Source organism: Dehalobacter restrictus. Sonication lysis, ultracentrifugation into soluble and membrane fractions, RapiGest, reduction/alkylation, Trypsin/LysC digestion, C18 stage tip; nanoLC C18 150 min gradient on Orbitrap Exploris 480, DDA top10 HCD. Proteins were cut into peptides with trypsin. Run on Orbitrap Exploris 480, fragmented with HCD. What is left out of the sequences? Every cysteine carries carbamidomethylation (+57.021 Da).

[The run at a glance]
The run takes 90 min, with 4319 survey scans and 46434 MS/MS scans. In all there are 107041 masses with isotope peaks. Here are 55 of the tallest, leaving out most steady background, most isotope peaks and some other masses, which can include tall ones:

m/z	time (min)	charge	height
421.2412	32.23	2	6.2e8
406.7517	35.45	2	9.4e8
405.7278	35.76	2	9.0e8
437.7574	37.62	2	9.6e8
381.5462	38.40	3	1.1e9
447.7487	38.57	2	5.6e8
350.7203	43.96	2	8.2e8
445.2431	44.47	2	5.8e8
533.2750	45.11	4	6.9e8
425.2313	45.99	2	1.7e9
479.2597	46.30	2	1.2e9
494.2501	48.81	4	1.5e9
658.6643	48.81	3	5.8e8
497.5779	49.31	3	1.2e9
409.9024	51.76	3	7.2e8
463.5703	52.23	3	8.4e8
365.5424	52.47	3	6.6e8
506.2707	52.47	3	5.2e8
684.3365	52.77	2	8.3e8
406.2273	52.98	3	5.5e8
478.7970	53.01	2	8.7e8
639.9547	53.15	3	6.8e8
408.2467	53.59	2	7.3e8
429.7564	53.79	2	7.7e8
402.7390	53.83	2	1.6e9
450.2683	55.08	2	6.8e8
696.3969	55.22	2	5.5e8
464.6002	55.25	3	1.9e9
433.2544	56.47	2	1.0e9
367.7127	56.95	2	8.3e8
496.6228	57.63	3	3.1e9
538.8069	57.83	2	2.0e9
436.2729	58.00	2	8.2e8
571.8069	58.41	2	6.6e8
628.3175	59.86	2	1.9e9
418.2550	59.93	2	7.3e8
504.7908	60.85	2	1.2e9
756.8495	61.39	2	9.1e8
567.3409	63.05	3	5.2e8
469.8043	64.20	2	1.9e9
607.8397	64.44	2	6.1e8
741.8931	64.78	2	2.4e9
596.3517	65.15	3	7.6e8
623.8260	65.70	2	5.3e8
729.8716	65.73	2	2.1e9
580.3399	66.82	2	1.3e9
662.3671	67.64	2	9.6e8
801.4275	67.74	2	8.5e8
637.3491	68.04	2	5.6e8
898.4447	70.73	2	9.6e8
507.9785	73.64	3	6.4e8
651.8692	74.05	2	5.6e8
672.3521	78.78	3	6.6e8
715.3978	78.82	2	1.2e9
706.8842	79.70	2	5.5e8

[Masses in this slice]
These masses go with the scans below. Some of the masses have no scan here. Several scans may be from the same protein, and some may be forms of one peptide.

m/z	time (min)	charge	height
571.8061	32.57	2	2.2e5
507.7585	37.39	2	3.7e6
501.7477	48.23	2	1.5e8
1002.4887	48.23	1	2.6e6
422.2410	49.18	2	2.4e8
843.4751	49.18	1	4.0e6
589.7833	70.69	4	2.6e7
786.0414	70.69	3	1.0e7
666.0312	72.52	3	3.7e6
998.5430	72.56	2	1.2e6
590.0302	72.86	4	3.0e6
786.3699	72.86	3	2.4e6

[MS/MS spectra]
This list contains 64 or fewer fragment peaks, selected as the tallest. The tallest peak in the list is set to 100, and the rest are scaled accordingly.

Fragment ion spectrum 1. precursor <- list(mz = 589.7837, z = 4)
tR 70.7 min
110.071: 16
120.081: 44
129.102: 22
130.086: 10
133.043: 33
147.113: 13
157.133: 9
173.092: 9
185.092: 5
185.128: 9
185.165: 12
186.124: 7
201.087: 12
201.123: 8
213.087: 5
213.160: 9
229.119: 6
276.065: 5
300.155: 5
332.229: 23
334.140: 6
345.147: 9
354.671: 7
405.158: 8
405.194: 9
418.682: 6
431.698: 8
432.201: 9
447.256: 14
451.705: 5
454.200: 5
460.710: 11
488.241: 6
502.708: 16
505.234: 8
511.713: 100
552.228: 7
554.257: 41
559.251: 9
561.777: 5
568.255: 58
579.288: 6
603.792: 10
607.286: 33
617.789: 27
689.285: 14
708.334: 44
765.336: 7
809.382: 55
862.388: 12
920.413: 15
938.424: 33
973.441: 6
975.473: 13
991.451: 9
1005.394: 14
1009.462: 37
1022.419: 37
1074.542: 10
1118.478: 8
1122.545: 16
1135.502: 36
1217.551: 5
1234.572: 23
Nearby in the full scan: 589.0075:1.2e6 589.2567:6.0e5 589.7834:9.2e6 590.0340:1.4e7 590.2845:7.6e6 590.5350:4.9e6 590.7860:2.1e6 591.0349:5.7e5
Explained peaks:
| m/z | ion |
|---|---|
| 147.113 | y1 +K |
| 332.229 | y3 +GK |
| 447.256 | y4 +D |
| 607.286 | y5 +C |
| 708.334 | y6 +T |
| 354.671 | y6^2+ |
| 809.382 | y7 +T |
| 405.194 | y7^2+ |
| 938.424 | y8 +E |
| 1009.462 | y9 +A |
| 505.234 | y9^2+ |
| 1122.545 | y10 +L |
| 561.777 | y10^2+ |
| 405.158 | b3 +CPF |
| 552.228 | b4 +F |
| 689.285 | b5 +H |
| 345.147 | b5^2+ |
| 418.682 | b6^2+ +F |
| 454.200 | b7^2+ +A |
| 1022.419 | b8 +D |
| 511.713 | b8^2+ |
| 1135.502 | b9 +I |
| 568.255 | b9^2+ |
| 1234.572 | b10 +V |
| 617.789 | b10^2+ |
| 129.102 | y1-H2O |
| 130.086 | y1-NH3 |
| 920.413 | y8-H2O |
| 460.710 | y8-H2O^2+ |
| 991.451 | y9-H2O |
| 502.708 | b8-H2O^2+ |
| 559.251 | b9-H2O^2+ |
| 133.043 | a1 |
| 157.133 | int. LA-CO |
| 173.092 | int. AE-CO |
| 185.128 | int. LA |
| 185.165 | int. IV-CO |
| 186.124 | int. GK |
| 201.087 | int. AE |
| 201.123 | int. DI-CO |
| 213.160 | int. IV |
| 229.119 | int. DI |
| 276.065 | int. CD |
| 300.155 | int. ADI |
| 334.140 | int. FAD |
| 432.201 | int. FFH |
| 110.071 | imm. H |
| 120.081 | imm. F |
Assignment: CPFFHFADIVLAETTCDGKK (confidence 0.99)
From: 2-hydroxyacyl-CoA dehydratase (GQ588_12615, A0A857DJ96)

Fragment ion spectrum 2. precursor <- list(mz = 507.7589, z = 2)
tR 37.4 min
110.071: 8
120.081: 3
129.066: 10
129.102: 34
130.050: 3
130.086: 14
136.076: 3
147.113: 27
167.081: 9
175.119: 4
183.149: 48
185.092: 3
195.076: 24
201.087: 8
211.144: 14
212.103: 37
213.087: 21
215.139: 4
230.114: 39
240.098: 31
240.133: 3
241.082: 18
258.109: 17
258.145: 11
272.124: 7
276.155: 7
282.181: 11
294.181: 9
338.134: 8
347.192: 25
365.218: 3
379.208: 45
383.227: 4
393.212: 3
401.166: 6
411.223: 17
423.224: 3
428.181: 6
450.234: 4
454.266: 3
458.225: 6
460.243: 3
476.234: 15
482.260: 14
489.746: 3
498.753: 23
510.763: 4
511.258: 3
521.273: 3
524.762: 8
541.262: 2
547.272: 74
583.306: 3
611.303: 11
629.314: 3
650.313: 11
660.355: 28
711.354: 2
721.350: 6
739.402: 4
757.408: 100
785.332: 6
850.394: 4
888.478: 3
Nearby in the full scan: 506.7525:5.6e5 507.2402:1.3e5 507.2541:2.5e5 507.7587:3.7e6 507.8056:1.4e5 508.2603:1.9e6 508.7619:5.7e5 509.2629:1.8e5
Explained peaks:
| m/z | ion |
|---|---|
| 147.113 | y1 +K |
| 276.155 | y2 +E |
| 347.192 | y3 +A |
| 476.234 | y4 +E |
| 547.272 | y5 +A |
| 660.355 | y6 +I |
| 757.408 | y7 +P |
| 379.208 | y7^2+ |
| 258.109 | b2 +QE |
| 129.102 | y1-H2O |
| 130.086 | y1-NH3 |
| 258.145 | y2-H2O |
| 458.225 | y4-H2O |
| 739.402 | y7-H2O |
| 240.098 | b2-H2O |
| 241.082 | b2-NH3 |
| 338.134 | b3-NH3 |
| 450.234 | b4-H2O |
| 521.273 | b5-H2O |
| 650.313 | b6-H2O |
| 721.350 | b7-H2O |
| 850.394 | b8-H2O |
| 230.114 | a2 |
| 498.753 | precursor-H2O^2+ |
| 183.149 | int. PI-CO |
| 201.087 | int. AE |
| 211.144 | int. PI |
| 272.124 | int. AEA |
| 282.181 | int. PIA |
| 401.166 | int. AEAE |
| 411.223 | int. EPIA |
| 482.260 | int. PIAEA |
| 611.303 | int. PIAEAE |
Assignment: QEPIAEAEK (confidence 0.99)
From: 2-hydroxyacyl-CoA dehydratase (GQ588_12615, A0A857DJ96)

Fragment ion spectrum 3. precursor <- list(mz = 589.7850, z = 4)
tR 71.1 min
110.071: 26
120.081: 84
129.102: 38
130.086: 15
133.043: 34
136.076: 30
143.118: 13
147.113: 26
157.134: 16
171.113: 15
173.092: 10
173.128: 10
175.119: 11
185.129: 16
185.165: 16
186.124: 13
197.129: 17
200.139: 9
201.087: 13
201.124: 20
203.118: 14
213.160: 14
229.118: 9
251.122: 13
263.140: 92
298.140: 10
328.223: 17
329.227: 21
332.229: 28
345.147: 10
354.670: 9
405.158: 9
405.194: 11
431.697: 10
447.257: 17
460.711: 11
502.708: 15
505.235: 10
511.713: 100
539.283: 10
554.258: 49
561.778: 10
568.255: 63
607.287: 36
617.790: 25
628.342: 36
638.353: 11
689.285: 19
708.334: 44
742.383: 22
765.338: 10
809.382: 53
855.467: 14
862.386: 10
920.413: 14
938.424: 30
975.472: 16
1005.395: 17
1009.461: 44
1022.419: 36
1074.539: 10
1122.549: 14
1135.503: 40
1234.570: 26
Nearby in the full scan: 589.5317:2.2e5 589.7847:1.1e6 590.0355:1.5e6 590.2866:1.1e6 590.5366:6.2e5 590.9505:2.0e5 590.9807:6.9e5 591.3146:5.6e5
Same precursor as scan 1 and at about the same time. The peaks in common include scan 1's y6^2+, y7, y7^2+, y8, y9, y9^2+, y10 and y10^2+.
Explained peaks:
| m/z | ion |
|---|---|
| 147.113 | y1 +K |
| 332.229 | y3 +GK |
| 447.257 | y4 +D |
| 607.287 | y5 +C |
| 708.334 | y6 +T |
| 354.670 | y6^2+ |
| 809.382 | y7 +T |
| 405.194 | y7^2+ |
| 938.424 | y8 +E |
| 1009.461 | y9 +A |
| 505.235 | y9^2+ |
| 1122.549 | y10 +L |
| 561.778 | y10^2+ |
| 405.158 | b3 +CPF |
| 689.285 | b5 +FH |
| 345.147 | b5^2+ |
| 1022.419 | b8 +FAD |
| 511.713 | b8^2+ |
| 1135.503 | b9 +I |
| 568.255 | b9^2+ |
| 1234.570 | b10 +V |
| 617.790 | b10^2+ |
| 129.102 | y1-H2O |
| 130.086 | y1-NH3 |
| 920.413 | y8-H2O |
| 460.711 | y8-H2O^2+ |
| 502.708 | b8-H2O^2+ |
| 133.043 | a1 |
| 157.134 | int. LA-CO |
| 173.092 | int. AE-CO |
| 185.129 | int. LA |
| 185.165 | int. IV-CO |
| 186.124 | int. GK |
| 201.087 | int. AE |
| 201.124 | int. DI-CO |
| 213.160 | int. IV |
| 229.118 | int. DI |
| 110.071 | imm. H |
| 120.081 | imm. F |
Assignment: CPFFHFADIVLAETTCDGKK (confidence 0.99)
From: 2-hydroxyacyl-CoA dehydratase (GQ588_12615, A0A857DJ96)

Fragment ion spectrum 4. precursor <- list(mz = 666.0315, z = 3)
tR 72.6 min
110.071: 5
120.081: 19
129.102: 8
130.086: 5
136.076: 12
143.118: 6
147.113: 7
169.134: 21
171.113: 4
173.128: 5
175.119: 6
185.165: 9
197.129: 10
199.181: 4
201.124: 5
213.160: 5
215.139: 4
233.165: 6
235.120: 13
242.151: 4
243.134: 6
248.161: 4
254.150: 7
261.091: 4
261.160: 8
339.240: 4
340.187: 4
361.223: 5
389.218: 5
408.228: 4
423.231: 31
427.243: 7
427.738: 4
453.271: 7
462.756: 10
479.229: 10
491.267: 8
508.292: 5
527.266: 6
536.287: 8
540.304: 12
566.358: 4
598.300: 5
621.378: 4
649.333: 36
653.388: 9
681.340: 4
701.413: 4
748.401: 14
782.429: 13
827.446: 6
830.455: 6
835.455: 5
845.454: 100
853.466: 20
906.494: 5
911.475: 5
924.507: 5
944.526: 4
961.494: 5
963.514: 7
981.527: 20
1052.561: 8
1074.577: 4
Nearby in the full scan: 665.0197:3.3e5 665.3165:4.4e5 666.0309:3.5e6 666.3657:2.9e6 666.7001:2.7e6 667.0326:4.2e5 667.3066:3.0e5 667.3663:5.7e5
Explained peaks:
| m/z | ion |
|---|---|
| 147.113 | y1 +K |
| 248.161 | y2 +T |
| 479.229 | y4 +CA |
| 649.333 | y6 +GL |
| 748.401 | y7 +V |
| 845.454 | y8 +P |
| 423.231 | y8^2+ |
| 944.526 | y9 +V |
| 906.494 | y18^2+ |
| 540.304 | b5 |
| 653.388 | b6 +I |
| 782.429 | b7 +E |
| 853.466 | b8 +A |
| 924.507 | b9 +A |
| 981.527 | b10 +G |
| 1052.561 | b11 +A |
| 129.102 | y1-H2O |
| 130.086 | y1-NH3 |
| 827.446 | y8-H2O |
| 835.455 | b8-H2O |
| 963.514 | b10-H2O |
| 143.118 | int. AV-CO |
| 169.134 | int. VP-CO |
| 171.113 | int. AV |
| 197.129 | int. VP |
| 215.139 | int. IE-CO |
| 243.134 | int. IE |
| 254.150 | int. PVG |
| 340.187 | int. PIE |
| 453.271 | int. PIEL |
| 527.266 | int. PVGLC |
| 566.358 | int. PIELI |
| 598.300 | int. PVGLCA |
Assignment: SPIELIEAAGAVPVGLCATK (confidence 0.98)
From: 2-hydroxyacyl-CoA dehydratase (GQ588_12615, A0A857DJ96)

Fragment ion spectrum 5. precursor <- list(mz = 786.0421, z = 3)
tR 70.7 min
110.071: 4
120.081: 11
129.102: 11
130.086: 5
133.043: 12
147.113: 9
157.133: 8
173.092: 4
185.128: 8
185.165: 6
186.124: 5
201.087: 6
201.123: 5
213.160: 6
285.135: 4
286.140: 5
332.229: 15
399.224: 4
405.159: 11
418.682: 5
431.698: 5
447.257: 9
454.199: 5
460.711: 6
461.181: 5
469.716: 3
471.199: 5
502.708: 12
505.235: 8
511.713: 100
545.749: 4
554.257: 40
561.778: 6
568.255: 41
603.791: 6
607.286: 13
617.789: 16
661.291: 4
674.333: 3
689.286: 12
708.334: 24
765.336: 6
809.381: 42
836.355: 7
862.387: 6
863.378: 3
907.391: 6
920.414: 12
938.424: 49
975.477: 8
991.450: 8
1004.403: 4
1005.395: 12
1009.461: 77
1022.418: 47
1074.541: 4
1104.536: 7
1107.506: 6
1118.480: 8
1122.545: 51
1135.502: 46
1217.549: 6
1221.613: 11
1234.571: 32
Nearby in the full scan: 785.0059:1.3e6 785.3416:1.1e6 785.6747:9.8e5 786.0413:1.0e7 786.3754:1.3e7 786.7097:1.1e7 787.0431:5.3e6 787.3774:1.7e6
The same neutral mass as scan 1, in a different charge state and at about the same time. The peaks in common include scan 1's y5, y6, y7, y8, y9, y9^2+, y10 and y10^2+.
Explained peaks:
| m/z | ion |
|---|---|
| 147.113 | y1 +K |
| 332.229 | y3 +GK |
| 447.257 | y4 +D |
| 607.286 | y5 +C |
| 708.334 | y6 +T |
| 809.381 | y7 +T |
| 938.424 | y8 +E |
| 469.716 | y8^2+ |
| 1009.461 | y9 +A |
| 505.235 | y9^2+ |
| 1122.545 | y10 +L |
| 561.778 | y10^2+ |
| 1221.613 | y11 +V |
| 405.159 | b3 +CPF |
| 689.286 | b5 +FH |
| 836.355 | b6 +F |
| 418.682 | b6^2+ |
| 907.391 | b7 +A |
| 454.199 | b7^2+ |
| 1022.418 | b8 +D |
| 511.713 | b8^2+ |
| 1135.502 | b9 +I |
| 568.255 | b9^2+ |
| 1234.571 | b10 +V |
| 617.789 | b10^2+ |
| 674.333 | b11^2+ +L |
| 129.102 | y1-H2O |
| 130.086 | y1-NH3 |
| 920.414 | y8-H2O |
| 460.711 | y8-H2O^2+ |
| 991.450 | y9-H2O |
| 1104.536 | y10-H2O |
| 1004.403 | b8-H2O |
| 502.708 | b8-H2O^2+ |
| 133.043 | a1 |
| 661.291 | a5 |
| 1107.506 | a9 |
| 157.133 | int. LA-CO |
| 173.092 | int. AE-CO |
| 185.128 | int. LA |
| 185.165 | int. IV-CO |
| 186.124 | int. GK |
| 201.087 | int. AE |
| 213.160 | int. IV |
| 285.135 | int. FH |
| 399.224 | int. ADIV |
| 461.181 | int. CDGK |
| 471.199 | int. HFAD |
| 110.071 | imm. H |
| 120.081 | imm. F |
Assignment: CPFFHFADIVLAETTCDGKK (confidence 0.99)
From: 2-hydroxyacyl-CoA dehydratase (GQ588_12615, A0A857DJ96)

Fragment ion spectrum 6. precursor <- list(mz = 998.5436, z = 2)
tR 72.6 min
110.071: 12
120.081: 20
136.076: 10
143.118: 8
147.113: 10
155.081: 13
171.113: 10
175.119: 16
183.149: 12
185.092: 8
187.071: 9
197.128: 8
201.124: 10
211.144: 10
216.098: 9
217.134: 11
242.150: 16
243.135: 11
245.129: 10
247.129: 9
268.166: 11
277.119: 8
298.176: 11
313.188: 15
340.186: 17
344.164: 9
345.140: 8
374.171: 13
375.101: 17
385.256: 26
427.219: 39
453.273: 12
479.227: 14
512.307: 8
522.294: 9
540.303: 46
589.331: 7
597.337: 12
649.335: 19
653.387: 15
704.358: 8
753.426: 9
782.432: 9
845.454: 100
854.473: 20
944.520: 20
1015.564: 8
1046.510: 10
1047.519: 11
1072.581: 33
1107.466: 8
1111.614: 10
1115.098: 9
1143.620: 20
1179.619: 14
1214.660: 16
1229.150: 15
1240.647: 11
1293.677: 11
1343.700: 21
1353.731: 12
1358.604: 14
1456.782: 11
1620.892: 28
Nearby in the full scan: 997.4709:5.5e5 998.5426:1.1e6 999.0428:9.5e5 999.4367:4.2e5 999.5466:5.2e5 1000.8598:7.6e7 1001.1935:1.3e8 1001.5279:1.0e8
The same neutral mass as scan 4, in a different charge state and at about the same time. Shared peaks include scan 4's b5, b6, b7, y1, y4, y6, y8 and y9.
Explained peaks:
| m/z | ion |
|---|---|
| 147.113 | y1 +K |
| 479.227 | y4 +CAT |
| 649.335 | y6 +GL |
| 845.454 | y8 +PV |
| 944.520 | y9 +V |
| 1015.564 | y10 +A |
| 1072.581 | y11 +G |
| 1143.620 | y12 +A |
| 1214.660 | y13 +A |
| 1343.700 | y14 +E |
| 1456.782 | y15 +I |
| 185.092 | b2 +SP |
| 298.176 | b3 +I |
| 427.219 | b4 +E |
| 540.303 | b5 +L |
| 653.387 | b6 +I |
| 782.432 | b7 +E |
| 522.294 | b5-H2O |
| 512.307 | a5 |
| 143.118 | int. AV-CO |
| 171.113 | int. AV |
| 183.149 | int. PI-CO |
| 197.128 | int. VP |
| 211.144 | int. PI |
| 243.135 | int. IE |
| 268.166 | int. AVP |
| 340.186 | int. PIE |
| 453.273 | int. PIEL |
Assignment: SPIELIEAAGAVPVGLCATK (confidence 0.99)
From: 2-hydroxyacyl-CoA dehydratase (GQ588_12615, A0A857DJ96)

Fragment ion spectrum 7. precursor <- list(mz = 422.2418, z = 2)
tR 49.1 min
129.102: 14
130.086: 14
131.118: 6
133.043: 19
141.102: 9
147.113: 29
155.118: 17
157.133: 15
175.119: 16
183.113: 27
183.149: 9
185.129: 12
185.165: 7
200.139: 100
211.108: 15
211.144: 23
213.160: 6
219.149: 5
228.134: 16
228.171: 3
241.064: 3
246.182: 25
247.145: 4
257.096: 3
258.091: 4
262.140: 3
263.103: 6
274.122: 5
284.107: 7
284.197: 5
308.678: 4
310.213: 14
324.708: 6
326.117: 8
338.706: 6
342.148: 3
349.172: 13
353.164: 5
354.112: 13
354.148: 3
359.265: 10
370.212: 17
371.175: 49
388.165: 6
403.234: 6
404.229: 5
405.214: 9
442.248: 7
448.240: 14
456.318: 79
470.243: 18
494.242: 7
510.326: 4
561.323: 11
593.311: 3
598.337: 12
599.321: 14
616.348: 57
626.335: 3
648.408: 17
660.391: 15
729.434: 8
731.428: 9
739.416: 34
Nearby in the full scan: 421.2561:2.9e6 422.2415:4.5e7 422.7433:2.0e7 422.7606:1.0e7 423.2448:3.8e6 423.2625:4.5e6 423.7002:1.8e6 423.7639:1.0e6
Explained peaks:
| m/z | ion |
|---|---|
| 147.113 | y1 +K |
| 246.182 | y2 +V |
| 359.265 | y3 +L |
| 456.318 | y4 +P |
| 616.348 | y5 +C |
| 308.678 | y5^2+ |
| 729.434 | y6 +L |
| 228.134 | b2 +NL |
| 388.165 | b3 +C |
| 129.102 | y1-H2O |
| 130.086 | y1-NH3 |
| 228.171 | y2-H2O |
| 599.321 | y5-NH3 |
| 211.108 | b2-NH3 |
| 200.139 | a2 |
| 183.149 | int. PL-CO |
| 185.165 | int. LV-CO |
| 211.144 | int. PL |
| 213.160 | int. LV |
| 258.091 | int. CP |
| 274.122 | int. LC |
| 310.213 | int. PLV |
| 371.175 | int. LCP |
| 470.243 | int. CPLV |
| 133.043 | imm. C(cam) |
Assignment: NLCPLVK (confidence 0.99)
From: 2-hydroxyacyl-CoA dehydratase (GQ588_12615, A0A857DJ96)
Apparently also in the isolation window: LAVIVSDK [z=2] - b2 185.129, y2 262.140, b3 284.197, y3 349.172, y4 448.240, y5 561.323, y6 660.391, y7 731.428

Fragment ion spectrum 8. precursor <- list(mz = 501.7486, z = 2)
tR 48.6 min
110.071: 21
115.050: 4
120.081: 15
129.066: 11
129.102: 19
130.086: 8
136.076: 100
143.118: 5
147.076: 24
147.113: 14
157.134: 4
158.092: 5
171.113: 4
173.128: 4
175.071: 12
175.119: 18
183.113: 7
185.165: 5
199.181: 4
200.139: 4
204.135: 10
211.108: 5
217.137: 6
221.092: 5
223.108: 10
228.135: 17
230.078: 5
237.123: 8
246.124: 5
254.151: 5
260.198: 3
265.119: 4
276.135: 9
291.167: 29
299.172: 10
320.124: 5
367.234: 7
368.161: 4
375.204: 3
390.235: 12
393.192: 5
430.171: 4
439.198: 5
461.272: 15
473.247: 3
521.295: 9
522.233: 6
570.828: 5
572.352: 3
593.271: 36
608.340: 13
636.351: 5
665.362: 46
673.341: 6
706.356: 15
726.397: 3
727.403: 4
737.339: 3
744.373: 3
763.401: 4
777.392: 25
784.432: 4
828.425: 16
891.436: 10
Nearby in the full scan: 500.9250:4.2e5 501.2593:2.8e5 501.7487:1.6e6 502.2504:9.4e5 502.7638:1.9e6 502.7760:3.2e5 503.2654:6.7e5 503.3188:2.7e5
Explained peaks:
| m/z | ion |
|---|---|
| 147.113 | y1 +K |
| 204.135 | y2 +G |
| 291.167 | y3 +S |
| 390.235 | y4 +V |
| 461.272 | y5 +A |
| 608.340 | y6 +F |
| 665.362 | y7 +G |
| 828.425 | y8 +Y |
| 175.071 | b2 +SS |
| 129.102 | y1-H2O |
| 130.086 | y1-NH3 |
| 320.124 | b3-H2O |
| 147.076 | a2 |
| 143.118 | int. AV-CO |
| 171.113 | int. AV |
| 221.092 | int. YG |
| 276.135 | int. GFA |
| 368.161 | int. YGF |
| 375.204 | int. GFAV |
| 439.198 | int. YGFA |
| 120.081 | imm. F |
| 136.076 | imm. Y |
Assignment: SSYGFAVSGK (confidence 0.99)
From: 2-hydroxyacyl-CoA dehydratase (GQ588_12615, A0A857DJ96)

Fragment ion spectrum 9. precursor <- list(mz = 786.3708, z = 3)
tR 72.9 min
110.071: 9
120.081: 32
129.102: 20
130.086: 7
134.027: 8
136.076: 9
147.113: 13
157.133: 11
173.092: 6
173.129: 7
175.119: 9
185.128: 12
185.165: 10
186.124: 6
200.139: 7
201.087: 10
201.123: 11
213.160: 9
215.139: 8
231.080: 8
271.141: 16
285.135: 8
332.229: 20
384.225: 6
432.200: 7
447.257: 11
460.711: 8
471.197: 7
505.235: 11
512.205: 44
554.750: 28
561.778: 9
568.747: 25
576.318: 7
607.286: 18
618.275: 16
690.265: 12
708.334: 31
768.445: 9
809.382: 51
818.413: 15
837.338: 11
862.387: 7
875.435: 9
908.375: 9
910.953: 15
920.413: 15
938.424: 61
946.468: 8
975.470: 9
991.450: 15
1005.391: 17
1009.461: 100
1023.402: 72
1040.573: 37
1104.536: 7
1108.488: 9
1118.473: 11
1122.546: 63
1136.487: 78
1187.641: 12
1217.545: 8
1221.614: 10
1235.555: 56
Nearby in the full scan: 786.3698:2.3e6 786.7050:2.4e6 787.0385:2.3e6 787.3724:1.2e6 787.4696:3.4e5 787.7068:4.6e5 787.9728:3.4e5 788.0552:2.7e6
Explained peaks:
| m/z | ion |
|---|---|
| 147.113 | y1 +K |
| 332.229 | y3 +GK |
| 447.257 | y4 +D |
| 607.286 | y5 +C |
| 708.334 | y6 +T |
| 809.382 | y7 +T |
| 938.424 | y8 +E |
| 1009.461 | y9 +A |
| 505.235 | y9^2+ |
| 1122.546 | y10 +L |
| 561.778 | y10^2+ |
| 1221.614 | y11 +V |
| 129.102 | y1-H2O |
| 130.086 | y1-NH3 |
| 920.413 | y8-H2O |
| 460.711 | y8-H2O^2+ |
| 991.450 | y9-H2O |
| 1104.536 | y10-H2O |
| 157.133 | int. LA-CO |
| 173.092 | int. AE-CO |
| 185.128 | int. LA |
| 185.165 | int. IV-CO |
| 186.124 | int. GK |
| 201.087 | int. AE |
| 213.160 | int. IV |
| 285.135 | int. FH |
| 432.200 | int. FFH |
| 471.197 | int. HFAD |
| 110.071 | imm. H |
| 120.081 | imm. F |
Assignment: CPFFHFADIVLAETTCDGKK at M+1 (confidence 0.90)
From: 2-hydroxyacyl-CoA dehydratase (GQ588_12615, A0A857DJ96)

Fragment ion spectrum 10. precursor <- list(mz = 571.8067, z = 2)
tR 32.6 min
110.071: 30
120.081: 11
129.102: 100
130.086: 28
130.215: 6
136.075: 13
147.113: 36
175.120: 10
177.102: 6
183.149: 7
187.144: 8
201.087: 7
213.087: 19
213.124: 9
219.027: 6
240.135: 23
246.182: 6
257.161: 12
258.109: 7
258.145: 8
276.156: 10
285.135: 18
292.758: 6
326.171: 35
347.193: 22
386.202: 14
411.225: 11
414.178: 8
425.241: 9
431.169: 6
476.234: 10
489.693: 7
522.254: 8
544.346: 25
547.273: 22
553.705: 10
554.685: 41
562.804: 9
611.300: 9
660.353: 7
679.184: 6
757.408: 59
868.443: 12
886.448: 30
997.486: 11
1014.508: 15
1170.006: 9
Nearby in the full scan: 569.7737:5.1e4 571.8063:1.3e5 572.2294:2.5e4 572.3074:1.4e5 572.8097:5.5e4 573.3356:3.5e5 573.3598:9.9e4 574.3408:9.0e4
Relative to scan 2, this peptide measures about 128.10 Da heavier. The peaks in common include scan 2's y1, y2, y3, y4, y5, y6 and y7. Shifted by that mass: scan 2's b2 to 386.202 (b3 here).
Explained peaks:
| m/z | ion |
|---|---|
| 147.113 | y1 +K |
| 276.156 | y2 +E |
| 347.193 | y3 +A |
| 476.234 | y4 +E |
| 547.273 | y5 +A |
| 660.353 | y6 +I |
| 757.408 | y7 +P |
| 886.448 | y8 +E |
| 1014.508 | y9 +Q |
| 257.161 | b2 +KQ |
| 386.202 | b3 +E |
| 129.102 | y1-H2O |
| 130.086 | y1-NH3 |
| 258.145 | y2-H2O |
| 868.443 | y8-H2O |
| 997.486 | y9-NH3 |
| 240.135 | b2-NH3 |
| 562.804 | precursor-H2O^2+ |
| 201.087 | int. AE |
| 258.109 | int. QE |
| 411.225 | int. EPIA |
| 611.300 | int. PIAEAE |
Assignment: KQEPIAEAEK (confidence 0.99)
From: 2-hydroxyacyl-CoA dehydratase (GQ588_12615, A0A857DJ96)

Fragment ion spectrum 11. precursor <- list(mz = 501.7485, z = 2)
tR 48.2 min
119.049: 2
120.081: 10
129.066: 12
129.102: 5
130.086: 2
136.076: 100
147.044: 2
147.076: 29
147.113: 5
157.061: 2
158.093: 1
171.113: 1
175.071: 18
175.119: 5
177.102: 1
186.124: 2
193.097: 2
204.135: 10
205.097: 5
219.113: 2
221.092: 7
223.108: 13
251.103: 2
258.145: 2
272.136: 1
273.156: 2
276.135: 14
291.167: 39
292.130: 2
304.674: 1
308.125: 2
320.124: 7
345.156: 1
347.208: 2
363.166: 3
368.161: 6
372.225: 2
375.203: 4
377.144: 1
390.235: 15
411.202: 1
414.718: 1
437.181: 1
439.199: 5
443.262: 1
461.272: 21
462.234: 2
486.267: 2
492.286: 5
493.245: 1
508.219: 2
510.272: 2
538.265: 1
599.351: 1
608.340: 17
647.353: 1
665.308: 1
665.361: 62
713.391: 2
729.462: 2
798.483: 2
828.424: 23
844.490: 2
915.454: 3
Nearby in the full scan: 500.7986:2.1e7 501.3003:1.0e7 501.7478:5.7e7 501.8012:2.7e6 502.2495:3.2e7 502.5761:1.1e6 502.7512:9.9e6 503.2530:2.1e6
The same precursor as scan 8 and at about the same time. The peaks in common include that scan's y1, y2, y3, y4, y5, y6, y7 and y8.
Explained peaks:
| m/z | ion |
|---|---|
| 147.113 | y1 +K |
| 204.135 | y2 +G |
| 291.167 | y3 +S |
| 390.235 | y4 +V |
| 461.272 | y5 +A |
| 608.340 | y6 +F |
| 304.674 | y6^2+ |
| 665.361 | y7 +G |
| 828.424 | y8 +Y |
| 414.718 | y8^2+ |
| 915.454 | y9 +S |
| 175.071 | b2 +SS |
| 129.102 | y1-H2O |
| 130.086 | y1-NH3 |
| 186.124 | y2-H2O |
| 273.156 | y3-H2O |
| 372.225 | y4-H2O |
| 443.262 | y5-H2O |
| 647.353 | y7-H2O |
| 157.061 | b2-H2O |
| 320.124 | b3-H2O |
| 377.144 | b4-H2O |
| 147.076 | a2 |
| 171.113 | int. AV |
| 177.102 | int. GF-CO |
| 193.097 | int. YG-CO |
| 205.097 | int. GF |
| 219.113 | int. FA |
| 221.092 | int. YG |
| 223.108 | int. SY-CO |
| 251.103 | int. SY |
| 258.145 | int. AVS |
| 276.135 | int. GFA |
| 308.125 | int. SYG |
| 368.161 | int. YGF |
| 375.203 | int. GFAV |
| 439.199 | int. YGFA |
| 120.081 | imm. F |
| 136.076 | imm. Y |
Assignment: SSYGFAVSGK (confidence 0.99)
From: 2-hydroxyacyl-CoA dehydratase (GQ588_12615, A0A857DJ96)
Apparently also in the isolation window: RDTLINIR [z=2] - y1 175.119, b2 272.136, b4 486.267, b5 599.351, b6 713.391, y6 729.462, y7 844.490

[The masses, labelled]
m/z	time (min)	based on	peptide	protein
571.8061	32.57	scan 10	KQEPIAEAEK	2-hydroxyacyl-CoA dehydratase (A0A857DJ96)
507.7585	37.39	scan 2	QEPIAEAEK	2-hydroxyacyl-CoA dehydratase (A0A857DJ96)
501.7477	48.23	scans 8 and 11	SSYGFAVSGK	2-hydroxyacyl-CoA dehydratase (A0A857DJ96)
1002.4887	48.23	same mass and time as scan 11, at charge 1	SSYGFAVSGK	2-hydroxyacyl-CoA dehydratase (A0A857DJ96)
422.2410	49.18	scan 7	NLCPLVK	2-hydroxyacyl-CoA dehydratase (A0A857DJ96)
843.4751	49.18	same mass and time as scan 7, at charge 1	NLCPLVK	2-hydroxyacyl-CoA dehydratase (A0A857DJ96)
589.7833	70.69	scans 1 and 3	CPFFHFADIVLAETTCDGKK	2-hydroxyacyl-CoA dehydratase (A0A857DJ96)
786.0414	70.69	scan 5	CPFFHFADIVLAETTCDGKK	2-hydroxyacyl-CoA dehydratase (A0A857DJ96)
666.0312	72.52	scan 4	SPIELIEAAGAVPVGLCATK	2-hydroxyacyl-CoA dehydratase (A0A857DJ96)
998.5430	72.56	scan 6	SPIELIEAAGAVPVGLCATK	2-hydroxyacyl-CoA dehydratase (A0A857DJ96)
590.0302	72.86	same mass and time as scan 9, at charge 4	CPFFHFADIVLAETTCDGKK at M+1	2-hydroxyacyl-CoA dehydratase (A0A857DJ96)
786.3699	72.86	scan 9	CPFFHFADIVLAETTCDGKK at M+1	2-hydroxyacyl-CoA dehydratase (A0A857DJ96)

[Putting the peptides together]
- Scans 1, 2, 3, 4, 5, 6, 7, 8, 9, 10 and 11: 6 peptides of 2-hydroxyacyl-CoA dehydratase (GQ588_12615, A0A857DJ96). These scans cover residues 38-66 and 71-107 of its 380 residues.